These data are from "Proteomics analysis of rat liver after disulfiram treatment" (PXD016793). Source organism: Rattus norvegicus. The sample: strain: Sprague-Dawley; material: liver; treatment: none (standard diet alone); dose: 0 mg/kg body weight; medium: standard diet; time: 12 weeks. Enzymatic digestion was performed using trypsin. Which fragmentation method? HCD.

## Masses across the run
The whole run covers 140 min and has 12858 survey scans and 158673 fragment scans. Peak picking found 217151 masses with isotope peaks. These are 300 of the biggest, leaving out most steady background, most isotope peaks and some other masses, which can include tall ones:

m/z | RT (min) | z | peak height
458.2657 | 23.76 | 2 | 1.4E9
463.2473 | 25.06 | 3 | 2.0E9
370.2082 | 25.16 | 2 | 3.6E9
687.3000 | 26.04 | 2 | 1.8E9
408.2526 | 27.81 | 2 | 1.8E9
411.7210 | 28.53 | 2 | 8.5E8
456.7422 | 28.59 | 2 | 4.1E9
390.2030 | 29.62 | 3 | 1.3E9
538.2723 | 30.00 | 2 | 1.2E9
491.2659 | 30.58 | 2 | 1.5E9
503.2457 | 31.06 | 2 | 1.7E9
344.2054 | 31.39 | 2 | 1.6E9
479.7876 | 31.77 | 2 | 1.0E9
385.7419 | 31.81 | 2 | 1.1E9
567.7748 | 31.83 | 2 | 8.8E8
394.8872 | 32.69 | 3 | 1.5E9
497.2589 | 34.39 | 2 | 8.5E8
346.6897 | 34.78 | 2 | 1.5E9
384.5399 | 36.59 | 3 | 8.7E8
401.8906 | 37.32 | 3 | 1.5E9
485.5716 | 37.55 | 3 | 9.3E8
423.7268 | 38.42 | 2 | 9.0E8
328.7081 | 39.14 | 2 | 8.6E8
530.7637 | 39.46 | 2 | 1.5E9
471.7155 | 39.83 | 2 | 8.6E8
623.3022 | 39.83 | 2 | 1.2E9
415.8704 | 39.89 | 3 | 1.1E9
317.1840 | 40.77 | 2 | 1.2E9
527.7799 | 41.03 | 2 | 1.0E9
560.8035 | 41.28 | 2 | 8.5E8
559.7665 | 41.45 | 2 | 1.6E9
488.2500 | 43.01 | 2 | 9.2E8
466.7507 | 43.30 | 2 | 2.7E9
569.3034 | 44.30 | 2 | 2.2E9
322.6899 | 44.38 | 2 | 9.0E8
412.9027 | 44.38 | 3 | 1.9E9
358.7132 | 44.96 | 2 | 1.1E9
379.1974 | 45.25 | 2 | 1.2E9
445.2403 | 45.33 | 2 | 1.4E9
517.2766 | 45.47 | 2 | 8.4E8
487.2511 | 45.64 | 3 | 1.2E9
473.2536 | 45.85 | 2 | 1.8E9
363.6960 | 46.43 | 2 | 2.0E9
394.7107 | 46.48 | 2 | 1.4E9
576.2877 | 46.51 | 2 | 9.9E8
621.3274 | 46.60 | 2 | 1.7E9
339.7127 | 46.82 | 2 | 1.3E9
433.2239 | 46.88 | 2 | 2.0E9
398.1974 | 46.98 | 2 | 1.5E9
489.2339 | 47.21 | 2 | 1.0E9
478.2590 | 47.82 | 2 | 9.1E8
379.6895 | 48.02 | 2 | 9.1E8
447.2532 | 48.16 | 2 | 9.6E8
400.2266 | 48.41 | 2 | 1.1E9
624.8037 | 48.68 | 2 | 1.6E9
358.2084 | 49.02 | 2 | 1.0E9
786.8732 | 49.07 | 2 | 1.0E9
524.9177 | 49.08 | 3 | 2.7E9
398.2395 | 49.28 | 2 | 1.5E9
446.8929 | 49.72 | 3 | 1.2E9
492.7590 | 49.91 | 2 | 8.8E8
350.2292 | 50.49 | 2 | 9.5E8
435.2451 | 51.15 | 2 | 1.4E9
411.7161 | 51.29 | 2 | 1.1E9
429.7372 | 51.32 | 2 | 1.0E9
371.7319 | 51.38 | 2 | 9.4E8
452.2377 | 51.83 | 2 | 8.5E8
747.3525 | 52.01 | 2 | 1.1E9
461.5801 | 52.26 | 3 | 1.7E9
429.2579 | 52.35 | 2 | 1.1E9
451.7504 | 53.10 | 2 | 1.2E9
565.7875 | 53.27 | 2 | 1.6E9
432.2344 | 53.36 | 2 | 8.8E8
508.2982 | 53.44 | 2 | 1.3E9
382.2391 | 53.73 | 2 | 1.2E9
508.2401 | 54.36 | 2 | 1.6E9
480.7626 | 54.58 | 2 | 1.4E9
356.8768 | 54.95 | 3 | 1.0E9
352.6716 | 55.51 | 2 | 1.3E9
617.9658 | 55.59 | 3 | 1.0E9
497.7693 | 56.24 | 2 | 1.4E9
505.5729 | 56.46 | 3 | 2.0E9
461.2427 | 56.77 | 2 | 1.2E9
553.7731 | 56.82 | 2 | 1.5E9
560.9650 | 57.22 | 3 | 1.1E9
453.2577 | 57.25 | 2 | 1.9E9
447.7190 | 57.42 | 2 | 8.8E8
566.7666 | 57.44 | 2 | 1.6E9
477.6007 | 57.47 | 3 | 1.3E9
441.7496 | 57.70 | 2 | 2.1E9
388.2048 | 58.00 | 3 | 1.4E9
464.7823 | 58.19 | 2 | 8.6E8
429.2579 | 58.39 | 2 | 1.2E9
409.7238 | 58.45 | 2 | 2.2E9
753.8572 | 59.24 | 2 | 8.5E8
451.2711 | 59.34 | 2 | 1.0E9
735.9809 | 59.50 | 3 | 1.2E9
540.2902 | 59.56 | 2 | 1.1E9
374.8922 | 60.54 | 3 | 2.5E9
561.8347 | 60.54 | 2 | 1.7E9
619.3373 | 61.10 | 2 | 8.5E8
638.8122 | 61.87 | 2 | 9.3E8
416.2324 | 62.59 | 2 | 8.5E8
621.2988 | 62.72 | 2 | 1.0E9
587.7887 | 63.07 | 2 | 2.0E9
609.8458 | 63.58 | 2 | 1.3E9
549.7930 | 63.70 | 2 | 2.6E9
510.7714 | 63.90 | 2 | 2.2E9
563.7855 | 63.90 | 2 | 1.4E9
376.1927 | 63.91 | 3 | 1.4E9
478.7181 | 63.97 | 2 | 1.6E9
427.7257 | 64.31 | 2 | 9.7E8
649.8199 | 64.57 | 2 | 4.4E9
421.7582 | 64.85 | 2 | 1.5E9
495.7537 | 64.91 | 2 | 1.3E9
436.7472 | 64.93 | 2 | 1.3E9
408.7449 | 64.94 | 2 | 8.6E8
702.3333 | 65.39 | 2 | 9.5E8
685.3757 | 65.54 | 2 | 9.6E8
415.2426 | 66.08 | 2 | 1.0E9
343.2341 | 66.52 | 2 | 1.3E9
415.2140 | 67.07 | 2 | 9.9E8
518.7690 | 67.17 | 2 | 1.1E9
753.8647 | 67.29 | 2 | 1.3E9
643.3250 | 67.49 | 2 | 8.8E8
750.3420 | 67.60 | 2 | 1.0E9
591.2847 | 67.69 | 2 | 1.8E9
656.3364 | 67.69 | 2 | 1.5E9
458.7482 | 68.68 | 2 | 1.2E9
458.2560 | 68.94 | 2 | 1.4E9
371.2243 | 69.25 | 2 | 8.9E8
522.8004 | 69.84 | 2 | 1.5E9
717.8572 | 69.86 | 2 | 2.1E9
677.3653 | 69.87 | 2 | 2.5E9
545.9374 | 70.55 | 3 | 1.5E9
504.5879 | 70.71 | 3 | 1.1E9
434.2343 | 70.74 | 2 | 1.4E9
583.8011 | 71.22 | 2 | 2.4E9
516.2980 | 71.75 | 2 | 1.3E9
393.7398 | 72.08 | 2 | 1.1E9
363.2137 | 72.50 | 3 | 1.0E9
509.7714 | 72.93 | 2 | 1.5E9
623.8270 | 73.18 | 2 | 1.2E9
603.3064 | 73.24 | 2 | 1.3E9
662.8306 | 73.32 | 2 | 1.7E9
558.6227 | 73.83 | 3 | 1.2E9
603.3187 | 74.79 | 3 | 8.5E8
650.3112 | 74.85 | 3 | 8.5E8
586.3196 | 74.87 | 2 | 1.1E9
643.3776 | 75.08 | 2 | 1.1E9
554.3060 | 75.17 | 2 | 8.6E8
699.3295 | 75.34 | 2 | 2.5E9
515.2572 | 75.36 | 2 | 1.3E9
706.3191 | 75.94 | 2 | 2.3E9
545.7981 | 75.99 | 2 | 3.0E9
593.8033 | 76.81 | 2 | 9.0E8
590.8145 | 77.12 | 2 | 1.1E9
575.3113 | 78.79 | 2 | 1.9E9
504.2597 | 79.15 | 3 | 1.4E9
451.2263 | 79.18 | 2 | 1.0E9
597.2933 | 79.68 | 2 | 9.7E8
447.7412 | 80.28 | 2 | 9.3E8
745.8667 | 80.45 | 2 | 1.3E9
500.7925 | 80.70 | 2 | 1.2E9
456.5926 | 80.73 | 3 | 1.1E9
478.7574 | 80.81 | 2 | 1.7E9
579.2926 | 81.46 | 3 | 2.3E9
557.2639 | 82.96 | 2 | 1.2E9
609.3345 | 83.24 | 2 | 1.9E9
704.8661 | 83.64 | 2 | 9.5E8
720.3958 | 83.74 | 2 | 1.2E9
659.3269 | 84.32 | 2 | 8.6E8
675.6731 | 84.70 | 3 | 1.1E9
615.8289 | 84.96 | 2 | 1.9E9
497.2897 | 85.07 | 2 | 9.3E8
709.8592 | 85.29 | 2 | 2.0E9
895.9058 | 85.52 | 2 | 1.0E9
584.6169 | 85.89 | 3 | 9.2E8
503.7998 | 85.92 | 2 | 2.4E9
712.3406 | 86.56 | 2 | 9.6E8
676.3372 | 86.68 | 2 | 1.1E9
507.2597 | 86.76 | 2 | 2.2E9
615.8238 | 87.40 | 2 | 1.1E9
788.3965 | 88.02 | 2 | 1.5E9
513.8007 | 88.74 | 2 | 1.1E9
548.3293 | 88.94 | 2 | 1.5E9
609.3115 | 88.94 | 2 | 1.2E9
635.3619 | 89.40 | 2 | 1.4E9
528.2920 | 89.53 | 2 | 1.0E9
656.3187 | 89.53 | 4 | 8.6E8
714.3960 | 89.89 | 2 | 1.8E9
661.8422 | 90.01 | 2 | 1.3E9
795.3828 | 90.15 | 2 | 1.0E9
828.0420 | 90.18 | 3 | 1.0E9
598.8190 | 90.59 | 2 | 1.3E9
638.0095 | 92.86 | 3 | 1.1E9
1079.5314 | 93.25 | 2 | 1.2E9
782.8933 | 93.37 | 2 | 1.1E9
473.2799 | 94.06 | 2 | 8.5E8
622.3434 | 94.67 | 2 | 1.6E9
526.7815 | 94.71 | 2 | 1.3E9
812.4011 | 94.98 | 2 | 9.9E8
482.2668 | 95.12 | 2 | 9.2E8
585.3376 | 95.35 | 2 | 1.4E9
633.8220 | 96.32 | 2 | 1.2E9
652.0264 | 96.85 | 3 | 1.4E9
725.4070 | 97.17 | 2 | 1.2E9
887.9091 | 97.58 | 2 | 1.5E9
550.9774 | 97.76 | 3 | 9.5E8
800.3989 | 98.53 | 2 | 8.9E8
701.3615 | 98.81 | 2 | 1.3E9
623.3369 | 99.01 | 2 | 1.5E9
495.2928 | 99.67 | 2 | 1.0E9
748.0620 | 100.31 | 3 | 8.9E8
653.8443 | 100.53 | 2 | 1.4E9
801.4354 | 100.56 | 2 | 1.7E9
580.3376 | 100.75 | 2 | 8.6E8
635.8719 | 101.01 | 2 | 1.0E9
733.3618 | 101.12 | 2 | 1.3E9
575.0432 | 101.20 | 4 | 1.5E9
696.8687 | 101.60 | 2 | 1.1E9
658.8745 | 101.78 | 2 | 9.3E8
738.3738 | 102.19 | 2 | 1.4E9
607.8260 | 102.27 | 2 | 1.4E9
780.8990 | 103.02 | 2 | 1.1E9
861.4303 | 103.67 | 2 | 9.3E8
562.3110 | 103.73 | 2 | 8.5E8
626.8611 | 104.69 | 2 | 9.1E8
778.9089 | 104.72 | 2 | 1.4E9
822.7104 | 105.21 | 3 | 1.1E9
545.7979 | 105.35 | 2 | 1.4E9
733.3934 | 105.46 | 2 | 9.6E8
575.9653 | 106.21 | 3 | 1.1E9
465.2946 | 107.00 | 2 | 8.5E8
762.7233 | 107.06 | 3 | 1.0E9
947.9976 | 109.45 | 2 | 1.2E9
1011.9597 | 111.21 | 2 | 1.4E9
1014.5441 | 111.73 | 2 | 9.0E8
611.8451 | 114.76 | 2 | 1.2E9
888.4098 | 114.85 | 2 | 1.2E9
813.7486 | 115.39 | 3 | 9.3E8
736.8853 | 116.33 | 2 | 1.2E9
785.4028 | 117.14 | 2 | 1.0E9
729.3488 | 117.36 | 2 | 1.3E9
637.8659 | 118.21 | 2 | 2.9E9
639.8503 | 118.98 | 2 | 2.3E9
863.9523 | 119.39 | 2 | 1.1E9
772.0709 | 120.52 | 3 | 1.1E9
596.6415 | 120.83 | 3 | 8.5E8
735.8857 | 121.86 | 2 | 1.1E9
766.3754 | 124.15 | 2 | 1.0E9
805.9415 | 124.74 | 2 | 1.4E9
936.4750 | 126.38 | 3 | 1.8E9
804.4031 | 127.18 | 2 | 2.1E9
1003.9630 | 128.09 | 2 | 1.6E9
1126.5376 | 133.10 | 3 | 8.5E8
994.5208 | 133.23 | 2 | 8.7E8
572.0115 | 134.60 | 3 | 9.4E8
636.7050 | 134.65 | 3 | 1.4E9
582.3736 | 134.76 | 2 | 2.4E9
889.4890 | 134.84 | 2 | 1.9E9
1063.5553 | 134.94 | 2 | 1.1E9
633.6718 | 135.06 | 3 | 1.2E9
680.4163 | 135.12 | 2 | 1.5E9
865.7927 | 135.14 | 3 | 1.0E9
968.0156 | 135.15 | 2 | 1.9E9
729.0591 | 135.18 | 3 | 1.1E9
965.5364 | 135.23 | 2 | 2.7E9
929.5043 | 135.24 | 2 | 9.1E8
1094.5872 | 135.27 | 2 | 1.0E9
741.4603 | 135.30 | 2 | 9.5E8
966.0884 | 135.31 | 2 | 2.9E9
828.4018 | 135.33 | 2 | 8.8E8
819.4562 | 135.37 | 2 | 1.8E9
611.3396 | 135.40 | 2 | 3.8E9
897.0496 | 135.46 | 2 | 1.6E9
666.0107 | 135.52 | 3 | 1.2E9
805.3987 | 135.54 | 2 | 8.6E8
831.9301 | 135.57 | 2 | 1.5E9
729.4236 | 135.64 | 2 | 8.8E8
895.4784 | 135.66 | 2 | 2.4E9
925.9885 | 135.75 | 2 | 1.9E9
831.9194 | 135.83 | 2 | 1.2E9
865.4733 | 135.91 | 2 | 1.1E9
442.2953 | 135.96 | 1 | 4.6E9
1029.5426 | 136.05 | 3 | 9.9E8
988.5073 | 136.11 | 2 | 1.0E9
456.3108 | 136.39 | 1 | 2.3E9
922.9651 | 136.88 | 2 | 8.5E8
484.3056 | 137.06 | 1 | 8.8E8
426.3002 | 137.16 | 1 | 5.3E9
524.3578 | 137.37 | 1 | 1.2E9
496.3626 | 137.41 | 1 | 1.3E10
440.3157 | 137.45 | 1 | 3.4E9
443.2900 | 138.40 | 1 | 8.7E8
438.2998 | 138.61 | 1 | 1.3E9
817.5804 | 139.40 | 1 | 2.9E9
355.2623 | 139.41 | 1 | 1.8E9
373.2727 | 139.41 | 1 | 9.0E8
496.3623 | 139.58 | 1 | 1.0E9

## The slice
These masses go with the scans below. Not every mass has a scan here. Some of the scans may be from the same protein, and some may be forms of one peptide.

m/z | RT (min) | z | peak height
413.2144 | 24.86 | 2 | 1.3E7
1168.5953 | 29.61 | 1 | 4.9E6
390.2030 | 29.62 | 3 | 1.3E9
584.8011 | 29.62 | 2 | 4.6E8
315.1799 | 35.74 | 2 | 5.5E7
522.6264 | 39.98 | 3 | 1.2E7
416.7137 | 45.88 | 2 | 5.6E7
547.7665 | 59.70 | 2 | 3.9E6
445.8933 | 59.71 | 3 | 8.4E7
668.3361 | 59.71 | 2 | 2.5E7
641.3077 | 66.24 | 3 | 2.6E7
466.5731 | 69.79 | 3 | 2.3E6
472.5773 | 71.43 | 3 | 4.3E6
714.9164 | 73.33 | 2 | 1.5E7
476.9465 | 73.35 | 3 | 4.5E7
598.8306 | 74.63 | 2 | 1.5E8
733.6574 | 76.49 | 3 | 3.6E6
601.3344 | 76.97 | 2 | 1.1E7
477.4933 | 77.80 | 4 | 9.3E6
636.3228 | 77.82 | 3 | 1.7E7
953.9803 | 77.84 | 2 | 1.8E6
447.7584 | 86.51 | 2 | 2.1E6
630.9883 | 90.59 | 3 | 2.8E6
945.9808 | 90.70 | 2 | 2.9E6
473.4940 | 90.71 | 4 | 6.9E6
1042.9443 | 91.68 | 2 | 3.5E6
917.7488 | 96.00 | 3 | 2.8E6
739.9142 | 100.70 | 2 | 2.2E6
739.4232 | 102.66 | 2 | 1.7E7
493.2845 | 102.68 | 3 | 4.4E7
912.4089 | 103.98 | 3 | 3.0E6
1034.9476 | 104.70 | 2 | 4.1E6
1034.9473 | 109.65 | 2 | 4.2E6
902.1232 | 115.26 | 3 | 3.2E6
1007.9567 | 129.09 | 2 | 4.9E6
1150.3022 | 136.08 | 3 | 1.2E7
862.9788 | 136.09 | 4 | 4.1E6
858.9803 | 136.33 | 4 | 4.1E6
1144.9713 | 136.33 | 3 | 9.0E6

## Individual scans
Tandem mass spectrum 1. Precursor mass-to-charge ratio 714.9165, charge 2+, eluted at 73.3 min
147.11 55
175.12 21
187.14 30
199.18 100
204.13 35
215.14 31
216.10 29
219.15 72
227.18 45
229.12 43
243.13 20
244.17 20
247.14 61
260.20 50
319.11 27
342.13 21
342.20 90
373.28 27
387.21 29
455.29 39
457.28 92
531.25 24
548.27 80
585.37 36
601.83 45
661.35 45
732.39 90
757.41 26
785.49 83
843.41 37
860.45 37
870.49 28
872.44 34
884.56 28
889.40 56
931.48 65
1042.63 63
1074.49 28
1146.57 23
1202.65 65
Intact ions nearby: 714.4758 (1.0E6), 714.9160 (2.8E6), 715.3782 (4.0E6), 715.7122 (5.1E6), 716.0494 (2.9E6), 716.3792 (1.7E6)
Peptide call: ILC[Carbamidomethyl]GTVSIKPNVK, probability 99%
Source protein: Flavin-containing monooxygenase 3 (Fmo3, Q9EQ76)
Interpreted peaks: 147.11 y1+, 457.28 y4+, 585.37 y5+, 785.49 y7+, 884.56 y8+, 1042.63 y10+, 1202.65 y11+, 601.83 y11++, 227.18 b2+, 387.21 b3+, 199.18 a2+, 319.11 internal-C[Carbamidomethyl]GT

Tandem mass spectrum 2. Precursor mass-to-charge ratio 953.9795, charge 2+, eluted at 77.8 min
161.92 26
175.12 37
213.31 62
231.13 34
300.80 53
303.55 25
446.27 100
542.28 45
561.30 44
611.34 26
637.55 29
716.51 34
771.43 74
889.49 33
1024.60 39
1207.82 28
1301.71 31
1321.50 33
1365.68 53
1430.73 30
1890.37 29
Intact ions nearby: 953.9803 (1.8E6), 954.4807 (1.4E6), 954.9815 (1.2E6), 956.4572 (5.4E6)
Peptide call: FKHENYGLM[Oxidation]PLN[Deamidated]GTLR, probability 90%
Source protein: Flavin-containing monooxygenase 3 (Fmo3, Q9EQ76)
Interpreted peaks: 175.12 y1+, 446.27 y4+, 561.30 y5+, 771.43 y7+, 1365.68 y12+, 542.28 b4+, 1430.73 y13-CH4SO+

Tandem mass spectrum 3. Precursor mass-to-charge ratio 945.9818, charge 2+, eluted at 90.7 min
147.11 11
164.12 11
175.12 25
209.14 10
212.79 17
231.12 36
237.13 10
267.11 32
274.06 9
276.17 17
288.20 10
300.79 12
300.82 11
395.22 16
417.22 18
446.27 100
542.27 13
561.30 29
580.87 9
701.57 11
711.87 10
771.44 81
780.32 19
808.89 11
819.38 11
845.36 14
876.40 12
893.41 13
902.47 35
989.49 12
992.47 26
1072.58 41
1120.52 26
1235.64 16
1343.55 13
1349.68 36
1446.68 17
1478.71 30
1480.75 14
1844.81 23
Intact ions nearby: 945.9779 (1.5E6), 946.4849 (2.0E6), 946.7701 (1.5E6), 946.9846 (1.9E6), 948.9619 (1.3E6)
Compared with scan 2, this peptide measures about 16.00 Da lighter. The peaks in common include scan 2's b4+, y1+, y4+, y5+ and y7+. Moved by the same mass: that scan's y12+ to 1349.68.
Peptide call: FKHENYGLMPLN[Deamidated]GTLR, probability 99%
Source protein: Flavin-containing monooxygenase 3 (Fmo3, Q9EQ76)
Interpreted peaks: 175.12 y1+, 288.20 y2+, 446.27 y4+, 561.30 y5+, 771.44 y7+, 902.47 y8+, 1072.58 y10+, 1235.64 y11+, 1349.68 y12+, 1478.71 y13+, 276.17 b2+, 542.27 b4+, 819.38 b6+, 876.40 b7+, 989.49 b8+, 1120.52 b9+, 395.22 b3-H2O+, 267.11 internal-HE

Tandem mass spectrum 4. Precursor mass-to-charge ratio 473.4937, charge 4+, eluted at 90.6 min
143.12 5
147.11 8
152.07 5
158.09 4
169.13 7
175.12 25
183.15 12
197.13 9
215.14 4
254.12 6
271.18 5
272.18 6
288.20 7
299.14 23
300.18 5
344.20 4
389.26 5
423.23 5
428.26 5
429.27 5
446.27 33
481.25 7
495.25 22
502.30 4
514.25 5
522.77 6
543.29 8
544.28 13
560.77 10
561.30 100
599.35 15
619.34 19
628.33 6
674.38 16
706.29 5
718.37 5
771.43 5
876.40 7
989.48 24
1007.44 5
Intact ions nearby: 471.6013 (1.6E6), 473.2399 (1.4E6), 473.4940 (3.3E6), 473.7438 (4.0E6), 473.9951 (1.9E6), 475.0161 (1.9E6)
Same neutral mass as scan 3, at another charge and at about the same time. Shared peaks include scan 3's b7+, b8+, y1+, y2+, y4+, y5+ and y7+.
Peptide call: FKHENYGLMPLN[Deamidated]GTLR, probability 99%
Source protein: Flavin-containing monooxygenase 3 (Fmo3, Q9EQ76)
Interpreted peaks: 175.12 y1+, 288.20 y2+, 446.27 y4+, 561.30 y5+, 674.38 y6+, 771.43 y7+, 876.40 b7+, 989.48 b8+, 495.25 b8++, 560.77 b9++, 158.09 y1-NH3+, 271.18 y2-NH3+, 428.26 y4-H2O+, 543.29 y5-H2O+, 544.28 y5-NH3+, 197.13 internal-TL-H2O, 215.14 internal-TL

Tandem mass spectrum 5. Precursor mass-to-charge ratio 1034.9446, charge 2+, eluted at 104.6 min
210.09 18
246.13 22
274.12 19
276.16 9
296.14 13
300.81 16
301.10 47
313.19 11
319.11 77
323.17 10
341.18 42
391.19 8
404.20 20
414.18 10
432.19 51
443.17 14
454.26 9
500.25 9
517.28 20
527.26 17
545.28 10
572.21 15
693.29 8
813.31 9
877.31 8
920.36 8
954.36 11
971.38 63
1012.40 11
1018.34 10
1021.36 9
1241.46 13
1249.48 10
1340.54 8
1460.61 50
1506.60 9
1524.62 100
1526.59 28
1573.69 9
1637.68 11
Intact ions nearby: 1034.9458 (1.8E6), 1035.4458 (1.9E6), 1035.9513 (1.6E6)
Peptide call: GTC[Carbamidomethyl]ILPSVNDMM[Oxidation]DDIDEK, probability 45% or GTC[Carbamidomethyl]ILPSVNDM[Oxidation]MDDIDEK, probability 40%
Source protein: Flavin-containing monooxygenase 3 (Fmo3, Q9EQ76)
Interpreted peaks (first sequence): 276.16 y2+, 391.19 y3+, 1012.40 y8+, 1241.46 y10+, 1340.54 y11+, 1524.62 y13+, 319.11 b3+, 432.19 b4+, 545.28 b5+, 1506.60 y13-H2O+, 301.10 b3-H2O+, 414.18 b4-H2O+, 527.26 b5-H2O+, 404.20 a4+, 517.28 a5+, 246.13 internal-C[Carbamidomethyl]I-CO, 274.12 internal-C[Carbamidomethyl]I

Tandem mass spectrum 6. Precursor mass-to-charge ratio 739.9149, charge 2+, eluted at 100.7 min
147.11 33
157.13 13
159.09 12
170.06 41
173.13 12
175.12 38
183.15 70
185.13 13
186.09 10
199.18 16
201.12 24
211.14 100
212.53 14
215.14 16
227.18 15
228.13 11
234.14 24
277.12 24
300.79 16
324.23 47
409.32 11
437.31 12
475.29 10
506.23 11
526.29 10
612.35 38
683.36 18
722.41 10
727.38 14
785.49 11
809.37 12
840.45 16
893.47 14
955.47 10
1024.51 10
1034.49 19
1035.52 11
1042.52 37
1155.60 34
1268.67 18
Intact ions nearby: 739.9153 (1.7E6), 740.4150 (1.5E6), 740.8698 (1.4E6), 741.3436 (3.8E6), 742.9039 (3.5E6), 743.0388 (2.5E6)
Peptide call: IPLLSDLN[Deamidated]HQISK, probability 99%
Source protein: Peroxiredoxin-4 (Prdx4, Q9Z0V5)
Interpreted peaks: 147.11 y1+, 234.14 y2+, 475.29 y4+, 612.35 y5+, 727.38 y6+, 840.45 y7+, 955.47 y8+, 1042.52 y9+, 1155.60 y10+, 1268.67 y11+, 683.36 y12++, 211.14 b2+, 324.23 b3+, 437.31 b4+, 1024.51 y9-H2O+, 183.15 a2+, 409.32 a4+, 173.13 internal-LS-CO, 199.18 internal-LL-CO, 201.12 internal-LS, 227.18 internal-LL, 526.29 internal-PLLSD

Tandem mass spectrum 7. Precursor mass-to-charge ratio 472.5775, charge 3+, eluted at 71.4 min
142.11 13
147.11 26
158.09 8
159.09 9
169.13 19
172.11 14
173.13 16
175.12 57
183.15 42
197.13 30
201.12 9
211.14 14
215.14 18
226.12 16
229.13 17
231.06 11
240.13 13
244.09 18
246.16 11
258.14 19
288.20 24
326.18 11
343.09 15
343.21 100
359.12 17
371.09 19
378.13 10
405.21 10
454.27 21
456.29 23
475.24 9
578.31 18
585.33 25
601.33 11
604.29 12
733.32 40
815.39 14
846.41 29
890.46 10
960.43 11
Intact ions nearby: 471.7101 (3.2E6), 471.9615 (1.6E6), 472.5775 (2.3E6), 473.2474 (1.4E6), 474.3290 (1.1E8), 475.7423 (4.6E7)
Peptide call: KEPVFN[Deamidated]DELPAR, probability 95%
Source protein: Flavin-containing monooxygenase 3 (Fmo3, Q9EQ76)
Interpreted peaks: 175.12 y1+, 246.16 y2+, 343.21 y3+, 172.11 y3++, 456.29 y4+, 585.33 y5+, 815.39 y7+, 258.14 b2+, 454.27 b4+, 601.33 b5+, 960.43 b8+, 158.09 y1-NH3+, 229.13 y2-NH3+, 326.18 y3-NH3+, 240.13 b2-H2O+, 169.13 internal-PV-CO, 183.15 internal-LP-CO, 197.13 internal-PV, 211.14 internal-LP, 231.06 internal-N[Deamidated]D, 378.13 internal-FN[Deamidated]D

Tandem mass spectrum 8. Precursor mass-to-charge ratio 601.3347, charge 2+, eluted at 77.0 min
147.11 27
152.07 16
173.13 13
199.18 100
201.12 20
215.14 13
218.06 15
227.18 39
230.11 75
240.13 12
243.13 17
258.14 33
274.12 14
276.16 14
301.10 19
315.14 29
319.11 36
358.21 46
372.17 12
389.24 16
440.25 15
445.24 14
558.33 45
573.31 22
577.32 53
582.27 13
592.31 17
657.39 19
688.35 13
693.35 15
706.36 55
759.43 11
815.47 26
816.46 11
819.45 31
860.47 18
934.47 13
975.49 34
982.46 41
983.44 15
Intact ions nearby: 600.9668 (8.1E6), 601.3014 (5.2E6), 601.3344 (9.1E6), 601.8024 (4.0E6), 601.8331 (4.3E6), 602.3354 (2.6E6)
Against scan 1, the neutral mass is about 227.16 Da lighter. Recurring here: scan 1's b2+. Moved by the same mass: scan 1's y4+ to 230.11 (y2+ here), y5+ to 358.21 (y3+ here), y7+ to 558.33 (y5+ here), y8+ to 657.39 (y6+ here), y10+ to 815.47 (y8+ here).
Peptide call: ILC[Carbamidomethyl]GTVSIKPN, probability 99%
Source protein: Flavin-containing monooxygenase 3 (Fmo3, Q9EQ76)
Interpreted peaks: 230.11 y2+, 358.21 y3+, 558.33 y5+, 657.39 y6+, 815.47 y8+, 975.49 y9+, 227.18 b2+, 199.18 a2+, 240.13 internal-GTV-H2O, 258.14 internal-GTV, 301.10 internal-C[Carbamidomethyl]GT-H2O, 319.11 internal-C[Carbamidomethyl]GT

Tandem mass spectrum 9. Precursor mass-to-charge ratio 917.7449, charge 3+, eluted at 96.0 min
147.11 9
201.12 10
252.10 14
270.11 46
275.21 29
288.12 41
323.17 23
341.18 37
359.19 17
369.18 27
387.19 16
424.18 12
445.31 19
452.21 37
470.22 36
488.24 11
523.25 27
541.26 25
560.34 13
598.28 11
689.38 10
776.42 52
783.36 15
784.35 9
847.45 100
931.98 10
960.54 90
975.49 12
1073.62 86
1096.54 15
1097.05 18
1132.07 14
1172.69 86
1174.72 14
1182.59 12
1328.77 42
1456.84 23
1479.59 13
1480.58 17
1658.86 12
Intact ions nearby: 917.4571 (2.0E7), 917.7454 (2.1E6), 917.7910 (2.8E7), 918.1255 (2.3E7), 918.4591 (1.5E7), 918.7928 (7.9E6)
Peptide call: [Acetyl]-M[Oxidation]DGYQRPC[Carbamidomethyl]DEIGFNAEEAHNIVK, probability 60%
Source protein: Dynein light chain Tctex-type 3 (Dynlt3, Q5XI90), if the peptide is right
Interpreted peaks: 147.11 y1+, 1480.58 b12+

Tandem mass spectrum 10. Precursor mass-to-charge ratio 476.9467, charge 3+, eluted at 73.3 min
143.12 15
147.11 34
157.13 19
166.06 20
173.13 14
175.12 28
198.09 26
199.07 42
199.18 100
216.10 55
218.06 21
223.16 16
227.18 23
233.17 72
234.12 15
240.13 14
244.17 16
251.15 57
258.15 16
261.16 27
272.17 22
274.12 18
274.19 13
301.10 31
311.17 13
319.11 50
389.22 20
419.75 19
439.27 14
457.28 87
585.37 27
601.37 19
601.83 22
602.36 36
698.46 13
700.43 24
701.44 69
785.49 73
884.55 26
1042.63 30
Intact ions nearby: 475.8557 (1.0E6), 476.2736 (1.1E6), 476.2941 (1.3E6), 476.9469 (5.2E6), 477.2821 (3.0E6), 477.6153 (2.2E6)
Same neutral mass as scan 1, at another charge and at about the same time. Recurring here: that scan's b2+, y1+, y4+, y5+, y7+, y8+, y10+ and y11++.
Peptide call: ILC[Carbamidomethyl]GTVSIKPNVK, probability 99%
Source protein: Flavin-containing monooxygenase 3 (Fmo3, Q9EQ76)
Interpreted peaks: 147.11 y1+, 457.28 y4+, 585.37 y5+, 698.46 y6+, 785.49 y7+, 884.55 y8+, 1042.63 y10+, 601.83 y11++, 227.18 b2+, 439.27 y4-H2O+, 199.18 a2+, 240.13 internal-GTV-H2O, 258.15 internal-GTV, 301.10 internal-C[Carbamidomethyl]GT-H2O, 311.17 internal-PNV, 319.11 internal-C[Carbamidomethyl]GT

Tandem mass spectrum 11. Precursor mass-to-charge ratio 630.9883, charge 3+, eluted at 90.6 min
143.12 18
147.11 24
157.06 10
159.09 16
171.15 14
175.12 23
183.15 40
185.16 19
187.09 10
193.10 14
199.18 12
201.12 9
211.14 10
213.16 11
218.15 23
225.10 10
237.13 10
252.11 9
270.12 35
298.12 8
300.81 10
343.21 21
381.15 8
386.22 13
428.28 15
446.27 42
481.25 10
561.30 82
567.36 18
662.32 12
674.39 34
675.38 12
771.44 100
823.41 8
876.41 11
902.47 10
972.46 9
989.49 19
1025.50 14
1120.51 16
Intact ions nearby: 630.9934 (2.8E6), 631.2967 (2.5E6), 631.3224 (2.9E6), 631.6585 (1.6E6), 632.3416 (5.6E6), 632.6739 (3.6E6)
The same neutral mass as scan 4, at another charge and at about the same time. Shared peaks include that scan's b7+, b8+, y1+, y4+, y5+, y6+ and y7+.
Peptide call: FKHENYGLMPLN[Deamidated]GTLR, probability 90%
Source protein: Flavin-containing monooxygenase 3 (Fmo3, Q9EQ76)
Interpreted peaks: 175.12 y1+, 446.27 y4+, 561.30 y5+, 674.39 y6+, 771.44 y7+, 386.22 y7++, 902.47 y8+, 876.41 b7+, 989.49 b8+, 1120.51 b9+, 972.46 b8-NH3+, 183.15 internal-PL-CO, 211.14 internal-PL, 381.15 internal-HEN

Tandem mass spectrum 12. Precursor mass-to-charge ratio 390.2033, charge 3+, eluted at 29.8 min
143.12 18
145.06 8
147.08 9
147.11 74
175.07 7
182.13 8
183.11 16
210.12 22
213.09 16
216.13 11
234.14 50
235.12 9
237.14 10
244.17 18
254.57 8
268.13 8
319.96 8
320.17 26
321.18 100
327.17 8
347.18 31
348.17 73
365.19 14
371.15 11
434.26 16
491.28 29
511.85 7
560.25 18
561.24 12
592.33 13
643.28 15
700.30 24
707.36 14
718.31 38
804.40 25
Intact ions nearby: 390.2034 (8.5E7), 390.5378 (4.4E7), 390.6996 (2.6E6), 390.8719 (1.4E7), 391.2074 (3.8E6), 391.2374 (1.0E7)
Peptide call: QVHPDTGISSK, probability 99%
Source protein: Histone H2B type 1 (Q00715) (or a close relative)
Interpreted peaks: 147.11 y1+, 234.14 y2+, 321.18 y3+, 434.26 y4+, 491.28 y5+, 592.33 y6+, 707.36 y7+, 804.40 y8+, 365.19 b3+, 216.13 y2-H2O+, 210.12 b2-H2O+, 347.18 b3-H2O+, 348.17 b3-NH3+, 560.25 b5-NH3+, 718.31 b7-NH3+, 147.08 internal-SS-CO, 175.07 internal-SS, 213.09 internal-PD, 237.14 internal-VH, 371.15 internal-PDTG

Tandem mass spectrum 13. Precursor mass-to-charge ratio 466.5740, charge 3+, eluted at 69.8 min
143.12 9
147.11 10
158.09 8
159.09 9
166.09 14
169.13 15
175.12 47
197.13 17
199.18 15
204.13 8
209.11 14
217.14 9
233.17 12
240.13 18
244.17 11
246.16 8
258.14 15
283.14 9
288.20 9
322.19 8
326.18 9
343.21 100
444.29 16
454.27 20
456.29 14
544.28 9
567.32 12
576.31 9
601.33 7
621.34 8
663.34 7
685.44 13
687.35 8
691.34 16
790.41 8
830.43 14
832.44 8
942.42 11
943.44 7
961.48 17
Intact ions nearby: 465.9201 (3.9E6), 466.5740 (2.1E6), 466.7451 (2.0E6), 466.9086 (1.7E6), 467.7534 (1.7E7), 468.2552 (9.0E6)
Relative to scan 7, this peptide measures about 18.01 Da lighter. Shared peaks include scan 7's b2+, b4+, b5+, y1+, y2+, y3+ and y4+. Moved by the same mass: that scan's b8+ to 942.42.
Peptide call: KEPVFN[Ammonia-loss]DELPAR, probability 70%
Source protein: Flavin-containing monooxygenase 3 (Fmo3, Q9EQ76), if the peptide is right
Interpreted peaks: 175.12 y1+, 246.16 y2+, 343.21 y3+, 456.29 y4+, 258.14 b2+, 454.27 b4+, 601.33 b5+, 942.42 b8+, 158.09 y1-NH3+, 326.18 y3-NH3+, 567.32 y5-H2O+, 240.13 b2-H2O+, 169.13 internal-PV-CO, 197.13 internal-PV

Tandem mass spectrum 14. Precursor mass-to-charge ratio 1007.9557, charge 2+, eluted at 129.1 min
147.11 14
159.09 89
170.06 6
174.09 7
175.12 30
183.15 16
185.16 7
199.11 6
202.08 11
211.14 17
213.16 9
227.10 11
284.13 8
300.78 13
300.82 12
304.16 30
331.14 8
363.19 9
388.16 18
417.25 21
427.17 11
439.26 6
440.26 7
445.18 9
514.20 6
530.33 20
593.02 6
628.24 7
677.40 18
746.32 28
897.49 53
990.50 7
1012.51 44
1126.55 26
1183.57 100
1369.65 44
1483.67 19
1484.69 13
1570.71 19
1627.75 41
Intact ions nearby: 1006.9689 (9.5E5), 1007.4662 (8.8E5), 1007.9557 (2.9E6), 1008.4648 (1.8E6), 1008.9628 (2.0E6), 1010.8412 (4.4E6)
Peptide call: NSWGSNWGNN[Deamidated]GYFLIER, probability 99%
Source protein: Pro-cathepsin H (Ctsh, P00786)
Interpreted peaks: 175.12 y1+, 304.16 y2+, 417.25 y3+, 530.33 y4+, 677.40 y5+, 897.49 y7+, 1012.51 y8+, 1126.55 y9+, 1183.57 y10+, 1369.65 y11+, 1570.71 y13+, 1627.75 y14+, 202.08 b2+, 388.16 b3+, 445.18 b4+, 427.17 b4-H2O+, 514.20 b5-H2O+, 628.24 b6-H2O+, 174.09 a2+, 159.09 imm W

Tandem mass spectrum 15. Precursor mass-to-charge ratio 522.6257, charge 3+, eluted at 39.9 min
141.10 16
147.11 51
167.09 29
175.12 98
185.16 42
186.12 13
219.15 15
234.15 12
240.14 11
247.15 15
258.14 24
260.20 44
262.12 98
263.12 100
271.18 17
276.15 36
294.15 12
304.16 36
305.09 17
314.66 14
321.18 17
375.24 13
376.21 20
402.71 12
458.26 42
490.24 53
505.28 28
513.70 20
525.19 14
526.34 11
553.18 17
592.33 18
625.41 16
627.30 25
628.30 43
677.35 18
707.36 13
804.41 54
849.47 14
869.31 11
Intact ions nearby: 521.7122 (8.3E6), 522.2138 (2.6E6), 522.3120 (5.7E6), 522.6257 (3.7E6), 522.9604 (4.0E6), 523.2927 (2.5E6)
Relative to scan 12, the neutral mass is about 397.27 Da heavier. Recurring here: scan 12's y1+, y2+, y3+, y6+, y7+ and y8+.
Peptide call: VLK[Carbamidomethyl]QVHPDTGISSK, probability 55% or [Carbamidomethyl]-VLKQVHPDTGISSK, probability 20%
Source protein: Histone H2B type 1 (Q00715) (or a close relative), if the peptide is right
Interpreted peaks (first sequence): 147.11 y1+, 234.15 y2+, 321.18 y3+, 592.33 y6+, 707.36 y7+, 804.41 y8+, 402.71 y8++, 677.35 y12++, 526.34 b4+, 625.41 b5+, 185.16 a2+, 240.14 internal-GIS-H2O, 258.14 internal-GIS

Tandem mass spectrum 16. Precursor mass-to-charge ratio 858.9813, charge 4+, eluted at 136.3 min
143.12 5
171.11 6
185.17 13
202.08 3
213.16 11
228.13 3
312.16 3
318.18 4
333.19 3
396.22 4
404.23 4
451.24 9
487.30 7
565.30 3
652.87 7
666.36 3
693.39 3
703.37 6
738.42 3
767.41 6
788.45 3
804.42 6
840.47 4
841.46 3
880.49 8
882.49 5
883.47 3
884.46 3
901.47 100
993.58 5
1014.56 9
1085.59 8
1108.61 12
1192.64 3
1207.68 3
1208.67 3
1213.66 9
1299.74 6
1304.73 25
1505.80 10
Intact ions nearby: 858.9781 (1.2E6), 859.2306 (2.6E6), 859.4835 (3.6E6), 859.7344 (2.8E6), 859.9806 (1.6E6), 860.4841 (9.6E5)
Peptide call: GIFPPQLEKPTMAVIGLVQSLGAAIPTTDLQAR, probability 90%
Source protein: Flavin-containing monooxygenase 3 (Fmo3, Q9EQ76)
Interpreted peaks: 487.30 y4+, 703.37 y6+, 804.42 y7+, 901.47 y8+, 451.24 y8++, 1014.56 y9+, 1085.59 y10+, 1213.66 y12+, 171.11 b2+, 318.18 b3+, 1208.67 b11+, 840.47 b16++, 883.47 y8-H2O+, 143.12 a2+, 185.17 internal-VI-CO, 213.16 internal-VI, 228.13 internal-VQ, 565.30 internal-PPQLE, 693.39 internal-PPQLEK

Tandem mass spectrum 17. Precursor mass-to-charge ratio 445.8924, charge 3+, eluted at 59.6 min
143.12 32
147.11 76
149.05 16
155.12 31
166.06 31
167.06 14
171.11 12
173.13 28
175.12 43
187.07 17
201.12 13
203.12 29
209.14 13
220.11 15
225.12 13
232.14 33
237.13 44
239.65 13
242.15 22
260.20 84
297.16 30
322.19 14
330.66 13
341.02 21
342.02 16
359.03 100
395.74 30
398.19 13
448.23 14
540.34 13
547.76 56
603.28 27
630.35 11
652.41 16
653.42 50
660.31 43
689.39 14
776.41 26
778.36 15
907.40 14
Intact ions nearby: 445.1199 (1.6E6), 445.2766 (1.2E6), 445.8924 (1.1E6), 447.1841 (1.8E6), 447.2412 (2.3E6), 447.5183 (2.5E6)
Peptide call: LQGLESDDRFR, probability 99%
Source protein: Peroxiredoxin-4 (Prdx4, Q9Z0V5)
Interpreted peaks: 175.12 y1+, 322.19 y2+, 239.65 y3++, 297.16 y4++, 398.19 y6++, 547.76 y9++, 242.15 b2+, 778.36 y6-NH3+, 907.40 y7-NH3+, 603.28 y10-NH3++, 225.12 b2-NH3+

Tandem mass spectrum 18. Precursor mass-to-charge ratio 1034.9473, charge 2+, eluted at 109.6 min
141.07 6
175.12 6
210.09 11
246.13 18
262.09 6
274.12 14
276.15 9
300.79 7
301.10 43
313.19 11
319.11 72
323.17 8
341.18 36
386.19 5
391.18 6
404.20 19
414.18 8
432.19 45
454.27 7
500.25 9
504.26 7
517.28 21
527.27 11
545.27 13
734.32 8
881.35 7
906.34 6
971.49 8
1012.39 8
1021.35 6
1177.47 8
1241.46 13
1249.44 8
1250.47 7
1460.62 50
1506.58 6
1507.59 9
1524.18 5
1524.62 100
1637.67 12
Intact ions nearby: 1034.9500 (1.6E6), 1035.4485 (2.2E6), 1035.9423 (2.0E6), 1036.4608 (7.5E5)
Peptide call: GTC[Carbamidomethyl]ILPSVNDMM[Oxidation]DDIDEK, probability 90% or GTC[Carbamidomethyl]ILPSVNDM[Oxidation]MDDIDEK, probability 10%
Source protein: Flavin-containing monooxygenase 3 (Fmo3, Q9EQ76)
Interpreted peaks (first sequence): 276.15 y2+, 391.18 y3+, 504.26 y4+, 734.32 y6+, 881.35 y7+, 1012.39 y8+, 1241.46 y10+, 1524.62 y13+, 319.11 b3+, 432.19 b4+, 545.27 b5+, 1177.47 y10-CH4SO+, 1460.62 y13-CH4SO+, 1507.59 y13-NH3+, 141.07 b2-H2O+, 301.10 b3-H2O+, 414.18 b4-H2O+, 527.27 b5-H2O+, 404.20 a4+, 517.28 a5+, 246.13 internal-C[Carbamidomethyl]I-CO, 262.09 internal-TC[Carbamidomethyl], 274.12 internal-C[Carbamidomethyl]I

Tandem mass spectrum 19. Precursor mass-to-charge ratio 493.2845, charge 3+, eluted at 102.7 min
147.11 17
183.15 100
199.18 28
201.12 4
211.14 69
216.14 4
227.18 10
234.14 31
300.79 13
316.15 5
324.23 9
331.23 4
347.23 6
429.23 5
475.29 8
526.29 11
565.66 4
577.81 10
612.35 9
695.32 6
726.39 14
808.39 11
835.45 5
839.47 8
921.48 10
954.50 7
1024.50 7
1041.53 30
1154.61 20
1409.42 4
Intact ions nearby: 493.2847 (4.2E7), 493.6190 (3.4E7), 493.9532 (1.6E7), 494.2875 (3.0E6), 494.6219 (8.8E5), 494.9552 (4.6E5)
Against scan 6, the neutral mass is about 0.98 Da lighter. Shared peaks include scan 6's b2+, b3+, y1+, y2+, y4+ and y5+. Moved by the same mass: that scan's y6+ to 726.39, y7+ to 839.47, y8+ to 954.50, y9+ to 1041.53, y10+ to 1154.61.
Peptide call: IPLLSDLNHQISK, probability 99%
Source protein: Peroxiredoxin-4 (Prdx4, Q9Z0V5)
Interpreted peaks: 147.11 y1+, 234.14 y2+, 347.23 y3+, 475.29 y4+, 612.35 y5+, 726.39 y6+, 839.47 y7+, 954.50 y8+, 1041.53 y9+, 1154.61 y10+, 577.81 y10++, 211.14 b2+, 324.23 b3+, 216.14 y2-H2O+, 1024.50 y9-NH3+, 183.15 a2+, 199.18 internal-LL-CO, 201.12 internal-LS, 227.18 internal-LL, 316.15 internal-LSD, 526.29 internal-PLLSD

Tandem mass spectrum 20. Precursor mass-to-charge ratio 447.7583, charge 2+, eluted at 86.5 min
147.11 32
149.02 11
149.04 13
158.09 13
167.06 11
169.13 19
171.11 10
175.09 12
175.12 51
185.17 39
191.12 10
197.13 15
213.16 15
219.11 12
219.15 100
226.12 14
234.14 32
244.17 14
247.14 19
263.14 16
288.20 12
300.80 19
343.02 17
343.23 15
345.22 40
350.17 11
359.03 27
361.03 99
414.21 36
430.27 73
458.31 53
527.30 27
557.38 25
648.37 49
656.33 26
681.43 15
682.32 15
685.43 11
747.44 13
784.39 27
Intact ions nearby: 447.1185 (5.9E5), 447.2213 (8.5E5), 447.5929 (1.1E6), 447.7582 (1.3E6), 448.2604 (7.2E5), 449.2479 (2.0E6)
Peptide call: FVAFPVSK, probability 98%
Source protein: T-cell immunoglobulin and mucin domain-containing protein 2 (Timd2, Q5FVR0)
Interpreted peaks: 147.11 y1+, 234.14 y2+, 430.27 y4+, 648.37 y6+, 747.44 y7+, 247.14 b2+, 219.15 a2+

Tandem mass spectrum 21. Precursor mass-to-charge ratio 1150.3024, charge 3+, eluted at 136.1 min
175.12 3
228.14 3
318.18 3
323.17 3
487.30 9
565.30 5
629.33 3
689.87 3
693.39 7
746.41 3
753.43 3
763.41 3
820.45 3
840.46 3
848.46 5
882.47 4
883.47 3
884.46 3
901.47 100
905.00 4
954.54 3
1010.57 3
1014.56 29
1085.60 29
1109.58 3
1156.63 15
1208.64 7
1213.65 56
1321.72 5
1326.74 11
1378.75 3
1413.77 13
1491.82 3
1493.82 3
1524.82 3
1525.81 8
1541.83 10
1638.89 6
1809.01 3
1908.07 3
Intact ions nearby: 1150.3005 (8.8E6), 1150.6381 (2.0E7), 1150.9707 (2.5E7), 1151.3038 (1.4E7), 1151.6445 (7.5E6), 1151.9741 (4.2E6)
Against scan 16, this peptide measures about 15.99 Da heavier. The peaks in common include that scan's b3+, y4+, y8+, y9+, y10+ and y12+. Moved by the same mass, divided by the ion's charge: scan 16's b16++ to 848.46.
Peptide call: GIFPPQLEKPTM[Oxidation]AVIGLVQSLGAAIPTTDLQAR, probability 99%
Source protein: Flavin-containing monooxygenase 3 (Fmo3, Q9EQ76)
Interpreted peaks: 175.12 y1+, 487.30 y4+, 901.47 y8+, 1014.56 y9+, 1085.60 y10+, 1156.63 y11+, 1213.65 y12+, 1326.74 y13+, 1413.77 y14+, 1541.83 y15+, 318.18 b3+, 753.43 b7+, 882.47 b8+, 1010.57 b9+, 1525.81 b14+, 763.41 b14++, 1638.89 b15+, 848.46 b16++, 1809.01 b17+, 905.00 b17++, 1908.07 b18+, 954.54 b18++, 883.47 y8-H2O+, 884.46 y8-NH3+, 228.14 internal-VQ, 323.17 internal-PPQ, 565.30 internal-PPQLE, 629.33 internal-PTM[Oxidation]AVI, 693.39 internal-PPQLEK

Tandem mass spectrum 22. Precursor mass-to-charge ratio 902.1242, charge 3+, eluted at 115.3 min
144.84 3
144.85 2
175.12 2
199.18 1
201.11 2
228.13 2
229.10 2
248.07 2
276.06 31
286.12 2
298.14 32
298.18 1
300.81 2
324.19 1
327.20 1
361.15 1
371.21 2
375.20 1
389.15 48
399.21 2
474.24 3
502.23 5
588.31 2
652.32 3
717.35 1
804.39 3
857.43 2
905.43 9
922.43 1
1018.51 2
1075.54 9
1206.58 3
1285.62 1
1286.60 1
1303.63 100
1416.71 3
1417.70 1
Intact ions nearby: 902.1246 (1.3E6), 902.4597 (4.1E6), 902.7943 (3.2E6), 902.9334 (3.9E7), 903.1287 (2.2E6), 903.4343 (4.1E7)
Peptide call: not identified
Some peaks fit a peptide that may have been co-isolated: DC[Carbamidomethyl]LIPMGITSENVAER, 2+, precursor 902.94. Ions: 175.12 y1+, 276.06 b2+, 375.20 y3+, 389.15 b3+, 502.23 b4+, 588.31 y5+, 717.35 y6+, 804.39 y7+, 905.43 y8+, 1018.51 y9+, 1075.54 y10+, 1206.58 y11+, 1303.63 y12+, 1416.71 y13+

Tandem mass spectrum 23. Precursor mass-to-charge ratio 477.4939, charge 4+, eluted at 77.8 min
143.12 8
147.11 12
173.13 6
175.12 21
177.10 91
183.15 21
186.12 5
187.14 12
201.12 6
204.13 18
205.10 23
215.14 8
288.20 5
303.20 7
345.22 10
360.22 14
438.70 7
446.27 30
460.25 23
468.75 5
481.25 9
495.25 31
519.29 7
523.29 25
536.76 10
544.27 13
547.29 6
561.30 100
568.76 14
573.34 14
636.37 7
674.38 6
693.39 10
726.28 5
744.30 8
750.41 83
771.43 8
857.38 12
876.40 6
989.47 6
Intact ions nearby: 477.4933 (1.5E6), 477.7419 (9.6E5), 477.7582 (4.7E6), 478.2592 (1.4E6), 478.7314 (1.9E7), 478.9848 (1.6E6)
Same neutral mass as scan 2, in a different charge state and at about the same time. The peaks in common include that scan's y1+, y4+, y5+ and y7+.
Peptide call: FKHENYGLM[Oxidation]PLN[Deamidated]GTLR, probability 99%
Source protein: Flavin-containing monooxygenase 3 (Fmo3, Q9EQ76)
Interpreted peaks: 175.12 y1+, 288.20 y2+, 446.27 y4+, 561.30 y5+, 674.38 y6+, 771.43 y7+, 876.40 b7+, 438.70 b7++, 989.47 b8+, 495.25 b8++, 568.76 b9++, 186.12 y3-H2O++, 544.27 y5-NH3+

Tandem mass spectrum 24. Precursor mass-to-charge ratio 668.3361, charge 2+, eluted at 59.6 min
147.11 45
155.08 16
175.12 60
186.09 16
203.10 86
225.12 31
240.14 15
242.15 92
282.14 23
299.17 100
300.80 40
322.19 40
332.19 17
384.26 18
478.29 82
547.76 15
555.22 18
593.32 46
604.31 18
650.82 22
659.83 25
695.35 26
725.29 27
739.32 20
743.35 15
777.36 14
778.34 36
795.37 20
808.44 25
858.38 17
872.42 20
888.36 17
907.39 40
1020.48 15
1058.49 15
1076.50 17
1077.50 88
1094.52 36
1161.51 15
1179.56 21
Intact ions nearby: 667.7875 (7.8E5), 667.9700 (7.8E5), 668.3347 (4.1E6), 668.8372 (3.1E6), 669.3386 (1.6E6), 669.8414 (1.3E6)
Same neutral mass as scan 17, in a different charge state and at about the same time. Shared peaks include that scan's b2+, y1+, y2+ and y9++.
Peptide call: LQGLESDDRFR, probability 99%
Source protein: Peroxiredoxin-4 (Prdx4, Q9Z0V5)
Interpreted peaks: 175.12 y1+, 322.19 y2+, 478.29 y3+, 593.32 y4+, 795.37 y6+, 1094.52 y9+, 547.76 y9++, 242.15 b2+, 299.17 b3+, 743.35 b7+, 858.38 b8+, 777.36 y6-H2O+, 778.34 y6-NH3+, 907.39 y7-NH3+, 1020.48 y8-NH3+, 1076.50 y9-H2O+, 1077.50 y9-NH3+, 225.12 b2-NH3+, 282.14 b3-NH3+, 659.83 precursor-NH3++, 186.09 internal-QG

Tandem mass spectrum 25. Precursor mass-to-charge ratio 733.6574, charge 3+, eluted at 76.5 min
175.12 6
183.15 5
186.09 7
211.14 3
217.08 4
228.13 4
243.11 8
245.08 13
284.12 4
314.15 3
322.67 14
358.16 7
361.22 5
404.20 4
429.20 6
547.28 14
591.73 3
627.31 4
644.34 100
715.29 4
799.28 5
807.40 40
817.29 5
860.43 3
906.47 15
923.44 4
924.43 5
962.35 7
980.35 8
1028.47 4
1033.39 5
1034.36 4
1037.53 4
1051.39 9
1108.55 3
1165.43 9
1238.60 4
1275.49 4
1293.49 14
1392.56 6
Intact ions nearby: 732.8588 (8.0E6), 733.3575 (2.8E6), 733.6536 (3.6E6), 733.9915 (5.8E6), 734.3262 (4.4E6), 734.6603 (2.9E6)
Peptide call: ENEC[Carbamidomethyl]HFYAGGQVYPGEVSR, probability 99%
Source protein: Peroxiredoxin-4 (Prdx4, Q9Z0V5)
Interpreted peaks: 175.12 y1+, 361.22 y3+, 547.28 y5+, 644.34 y6+, 322.67 y6++, 807.40 y7+, 404.20 y7++, 906.47 y8+, 817.29 b6+, 980.35 b7+, 1051.39 b8+, 1165.43 b10+, 1293.49 b11+, 1392.56 b12+, 627.31 y6-NH3+, 799.28 b6-H2O+, 962.35 b7-H2O+, 1033.39 b8-H2O+, 1034.36 b8-NH3+, 1275.49 b11-H2O+, 186.09 internal-GQ, 228.13 internal-QV, 243.11 internal-GGQ, 284.12 internal-PGE, 314.15 internal-AGGQ

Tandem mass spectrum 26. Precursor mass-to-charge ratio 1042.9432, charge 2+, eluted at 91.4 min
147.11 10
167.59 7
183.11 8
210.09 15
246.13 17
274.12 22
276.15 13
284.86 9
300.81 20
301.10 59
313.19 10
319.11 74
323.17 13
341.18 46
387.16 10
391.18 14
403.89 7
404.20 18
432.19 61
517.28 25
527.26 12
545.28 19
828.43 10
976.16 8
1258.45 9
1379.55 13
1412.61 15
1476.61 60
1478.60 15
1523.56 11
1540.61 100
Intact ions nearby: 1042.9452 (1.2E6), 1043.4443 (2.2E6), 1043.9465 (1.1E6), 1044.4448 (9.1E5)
Against scan 18, the neutral mass is about 15.99 Da heavier. Recurring here: that scan's b3+, b4+, b5+, y2+ and y3+. Moved by the same mass: that scan's y13+ to 1540.61.
Peptide call: GTC[Carbamidomethyl]ILPSVNDM[Oxidation]M[Oxidation]DDIDEK, probability 90%
Source protein: Flavin-containing monooxygenase 3 (Fmo3, Q9EQ76)
Interpreted peaks: 147.11 y1+, 276.15 y2+, 391.18 y3+, 1540.61 y13+, 319.11 b3+, 432.19 b4+, 545.28 b5+, 828.43 b8+, 1379.55 y12-CH4SO+, 1476.61 y13-CH4SO+, 301.10 b3-H2O+, 527.26 b5-H2O+, 404.20 a4+, 517.28 a5+, 246.13 internal-C[Carbamidomethyl]I-CO, 274.12 internal-C[Carbamidomethyl]I

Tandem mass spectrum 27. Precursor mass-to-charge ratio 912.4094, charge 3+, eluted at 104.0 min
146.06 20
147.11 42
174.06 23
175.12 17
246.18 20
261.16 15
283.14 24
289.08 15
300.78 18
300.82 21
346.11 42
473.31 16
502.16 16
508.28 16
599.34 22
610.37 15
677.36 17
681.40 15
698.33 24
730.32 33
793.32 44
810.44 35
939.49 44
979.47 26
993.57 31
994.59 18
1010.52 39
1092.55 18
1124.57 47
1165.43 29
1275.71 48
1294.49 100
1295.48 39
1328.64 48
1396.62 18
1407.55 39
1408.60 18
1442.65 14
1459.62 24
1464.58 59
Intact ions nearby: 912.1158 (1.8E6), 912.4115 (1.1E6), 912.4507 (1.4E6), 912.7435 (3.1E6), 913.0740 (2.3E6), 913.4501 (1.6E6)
Peptide call: [Acetyl]-MDGYQRPC[Carbamidomethyl]DEIGFNAEEAHNIVK, probability 99%
Source protein: Dynein light chain Tctex-type 3 (Dynlt3, Q5XI90)
Interpreted peaks: 147.11 y1+, 246.18 y2+, 473.31 y4+, 610.37 y5+, 681.40 y6+, 810.44 y7+, 939.49 y8+, 1010.52 y9+, 1124.57 y10+, 1328.64 y12+, 174.06 b1+, 289.08 b2+, 346.11 b3+, 793.32 b6+, 1165.43 b9+, 1294.49 b10+, 1407.55 b11+, 1464.58 b12+, 146.06 a1+, 502.16 internal-PC[Carbamidomethyl]DE

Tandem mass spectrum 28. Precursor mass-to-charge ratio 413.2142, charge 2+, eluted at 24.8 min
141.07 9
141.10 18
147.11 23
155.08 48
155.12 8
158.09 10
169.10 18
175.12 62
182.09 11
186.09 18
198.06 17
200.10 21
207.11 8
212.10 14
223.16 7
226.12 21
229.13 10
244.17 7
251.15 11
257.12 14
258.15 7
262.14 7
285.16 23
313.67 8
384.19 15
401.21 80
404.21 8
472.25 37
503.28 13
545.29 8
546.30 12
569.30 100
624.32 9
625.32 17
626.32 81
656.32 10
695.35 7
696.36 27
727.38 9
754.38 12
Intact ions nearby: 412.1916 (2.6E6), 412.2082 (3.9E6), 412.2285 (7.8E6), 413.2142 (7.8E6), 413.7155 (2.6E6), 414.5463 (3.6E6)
Peptide call: AGAGPAPER, probability 99%
Source protein: RCG36716, isoform CRA_c (rCG_36716, A6JS36)
Interpreted peaks: 175.12 y1+, 401.21 y3+, 472.25 y4+, 569.30 y5+, 285.16 y5++, 626.32 y6+, 313.67 y6++, 754.38 y8+, 200.10 b3+, 257.12 b4+, 158.09 y1-NH3+, 384.19 y3-NH3+, 182.09 b3-H2O+, 229.13 a4+, 404.21 precursor-H2O++, 141.10 internal-PA-CO, 155.08 internal-GP, 169.10 internal-PA, 186.09 internal-GAG, 226.12 internal-AGP

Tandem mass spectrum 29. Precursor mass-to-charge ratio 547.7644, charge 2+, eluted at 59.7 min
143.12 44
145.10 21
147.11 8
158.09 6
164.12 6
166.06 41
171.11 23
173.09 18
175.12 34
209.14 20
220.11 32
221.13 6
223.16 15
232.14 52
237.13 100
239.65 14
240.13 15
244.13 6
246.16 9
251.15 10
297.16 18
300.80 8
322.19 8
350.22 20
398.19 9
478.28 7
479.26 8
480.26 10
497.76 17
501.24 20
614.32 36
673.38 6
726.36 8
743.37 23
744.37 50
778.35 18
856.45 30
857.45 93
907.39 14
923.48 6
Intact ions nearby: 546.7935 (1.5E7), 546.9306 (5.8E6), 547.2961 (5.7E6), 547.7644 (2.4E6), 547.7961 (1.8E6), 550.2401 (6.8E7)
Against scan 17, this peptide measures about 241.14 Da lighter. The two peak together, so the shorter may have broken off the longer in the ion source. Recurring here: that scan's y1+, y2+, y4++ and y6++.
Peptide call: GLESDDRFR, probability 99%
Source protein: Peroxiredoxin-4 (Prdx4, Q9Z0V5)
Interpreted peaks: 175.12 y1+, 322.19 y2+, 478.28 y3+, 297.16 y4++, 398.19 y6++, 171.11 b2+, 158.09 y1-NH3+, 778.35 y6-NH3+, 907.39 y7-NH3+, 143.12 a2+

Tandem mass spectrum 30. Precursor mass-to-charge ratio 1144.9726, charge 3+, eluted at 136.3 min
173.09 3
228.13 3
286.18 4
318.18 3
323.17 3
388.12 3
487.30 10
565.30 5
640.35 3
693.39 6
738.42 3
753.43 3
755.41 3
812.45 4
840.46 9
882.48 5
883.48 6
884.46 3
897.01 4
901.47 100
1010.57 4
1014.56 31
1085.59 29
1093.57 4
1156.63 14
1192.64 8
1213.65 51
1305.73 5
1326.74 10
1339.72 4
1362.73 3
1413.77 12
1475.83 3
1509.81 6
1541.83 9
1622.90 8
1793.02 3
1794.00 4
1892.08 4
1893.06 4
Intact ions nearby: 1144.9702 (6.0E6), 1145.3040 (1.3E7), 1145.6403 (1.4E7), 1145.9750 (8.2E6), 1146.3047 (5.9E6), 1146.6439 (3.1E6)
The same neutral mass as scan 16, at another charge and at about the same time. The peaks in common include scan 16's b3+, b16++, y4+, y8+, y9+, y10+ and y12+.
Peptide call: GIFPPQLEKPTMAVIGLVQSLGAAIPTTDLQAR, probability 99%
Source protein: Flavin-containing monooxygenase 3 (Fmo3, Q9EQ76)
Interpreted peaks: 487.30 y4+, 901.47 y8+, 1014.56 y9+, 1085.59 y10+, 1156.63 y11+, 1213.65 y12+, 1326.74 y13+, 1413.77 y14+, 1541.83 y15+, 318.18 b3+, 640.35 b6+, 753.43 b7+, 882.48 b8+, 1010.57 b9+, 1339.72 b12+, 1509.81 b14+, 755.41 b14++, 1622.90 b15+, 840.46 b16++, 1793.02 b17+, 897.01 b17++, 1892.08 b18+, 884.46 y8-NH3+, 228.13 internal-VQ, 323.17 internal-PPQ, 565.30 internal-PPQLE, 693.39 internal-PPQLEK

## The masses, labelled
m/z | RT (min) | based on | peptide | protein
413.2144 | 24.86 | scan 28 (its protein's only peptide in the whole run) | AGAGPAPER | RCG36716, isoform CRA_c (A6JS36) (rests on one peptide)
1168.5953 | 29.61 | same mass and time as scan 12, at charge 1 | QVHPDTGISSK | Histone H2B type 1 (Q00715) (or a close relative)
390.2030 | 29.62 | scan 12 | QVHPDTGISSK | Histone H2B type 1 (Q00715) (or a close relative)
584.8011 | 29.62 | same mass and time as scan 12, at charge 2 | QVHPDTGISSK | Histone H2B type 1 (Q00715) (or a close relative)
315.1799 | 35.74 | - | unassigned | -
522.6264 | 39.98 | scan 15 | VLK[Carbamidomethyl]QVHPDTGISSK (uncertain) | Histone H2B type 1 (Q00715) (or a close relative), if the peptide is right
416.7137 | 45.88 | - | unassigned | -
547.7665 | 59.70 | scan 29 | GLESDDRFR | Prdx4
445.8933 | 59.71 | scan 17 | LQGLESDDRFR | Prdx4
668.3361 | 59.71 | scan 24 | LQGLESDDRFR | Prdx4
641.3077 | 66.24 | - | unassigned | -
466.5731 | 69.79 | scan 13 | KEPVFN[Ammonia-loss]DELPAR (uncertain) | Fmo3, if the peptide is right
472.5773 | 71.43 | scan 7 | KEPVFN[Deamidated]DELPAR | Fmo3
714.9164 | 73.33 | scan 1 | ILC[Carbamidomethyl]GTVSIKPNVK | Fmo3
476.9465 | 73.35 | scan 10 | ILC[Carbamidomethyl]GTVSIKPNVK | Fmo3
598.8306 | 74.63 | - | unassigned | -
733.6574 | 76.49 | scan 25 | ENEC[Carbamidomethyl]HFYAGGQVYPGEVSR | Prdx4
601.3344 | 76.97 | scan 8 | ILC[Carbamidomethyl]GTVSIKPN | Fmo3
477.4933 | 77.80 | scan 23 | FKHENYGLM[Oxidation]PLN[Deamidated]GTLR | Fmo3
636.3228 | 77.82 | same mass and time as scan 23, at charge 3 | FKHENYGLM[Oxidation]PLN[Deamidated]GTLR | Fmo3
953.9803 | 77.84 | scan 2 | FKHENYGLM[Oxidation]PLN[Deamidated]GTLR | Fmo3
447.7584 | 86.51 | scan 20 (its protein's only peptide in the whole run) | FVAFPVSK | Timd2 (rests on one peptide)
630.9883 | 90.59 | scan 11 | FKHENYGLMPLN[Deamidated]GTLR | Fmo3
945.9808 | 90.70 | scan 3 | FKHENYGLMPLN[Deamidated]GTLR | Fmo3
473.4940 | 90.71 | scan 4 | FKHENYGLMPLN[Deamidated]GTLR | Fmo3
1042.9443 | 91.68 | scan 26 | GTC[Carbamidomethyl]ILPSVNDM[Oxidation]M[Oxidation]DDIDEK | Fmo3
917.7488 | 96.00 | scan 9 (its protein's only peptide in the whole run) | [Acetyl]-M[Oxidation]DGYQRPC[Carbamidomethyl]DEIGFNAEEAHNIVK (uncertain) | Dynlt3, if the peptide is right (rests on one peptide)
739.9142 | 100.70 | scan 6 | IPLLSDLN[Deamidated]HQISK | Prdx4
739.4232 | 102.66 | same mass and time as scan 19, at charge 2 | IPLLSDLNHQISK | Prdx4
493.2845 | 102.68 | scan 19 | IPLLSDLNHQISK | Prdx4
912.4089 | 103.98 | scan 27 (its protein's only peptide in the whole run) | [Acetyl]-MDGYQRPC[Carbamidomethyl]DEIGFNAEEAHNIVK | Dynlt3 (rests on one peptide)
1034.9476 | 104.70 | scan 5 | GTC[Carbamidomethyl]ILPSVNDMM[Oxidation]DDIDEK (site uncertain) | Fmo3
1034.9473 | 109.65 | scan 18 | GTC[Carbamidomethyl]ILPSVNDMM[Oxidation]DDIDEK (site uncertain) | Fmo3
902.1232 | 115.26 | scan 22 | unassigned | -
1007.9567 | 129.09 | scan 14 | NSWGSNWGNN[Deamidated]GYFLIER | Ctsh
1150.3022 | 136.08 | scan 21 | GIFPPQLEKPTM[Oxidation]AVIGLVQSLGAAIPTTDLQAR | Fmo3
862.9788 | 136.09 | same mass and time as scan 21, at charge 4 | GIFPPQLEKPTM[Oxidation]AVIGLVQSLGAAIPTTDLQAR | Fmo3
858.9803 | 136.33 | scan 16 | GIFPPQLEKPTMAVIGLVQSLGAAIPTTDLQAR | Fmo3
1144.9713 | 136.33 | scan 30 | GIFPPQLEKPTMAVIGLVQSLGAAIPTTDLQAR | Fmo3

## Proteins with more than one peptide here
- Scans 1, 2, 3, 4, 5, 7, 8, 10, 11, 16, 18, 21, 23, 26 and 30: 6 peptides of Flavin-containing monooxygenase 3 (Fmo3, Q9EQ76). These scans cover residues 264-304, 355-387 and 395-412 of its 531 residues. Scan 13 may belong here too.
- Scans 6, 17, 19, 24, 25 and 29: 4 peptides of Peroxiredoxin-4 (Prdx4, Q9Z0V5). These scans cover residues 37-47, 50-68 and 176-188 of its 273 residues.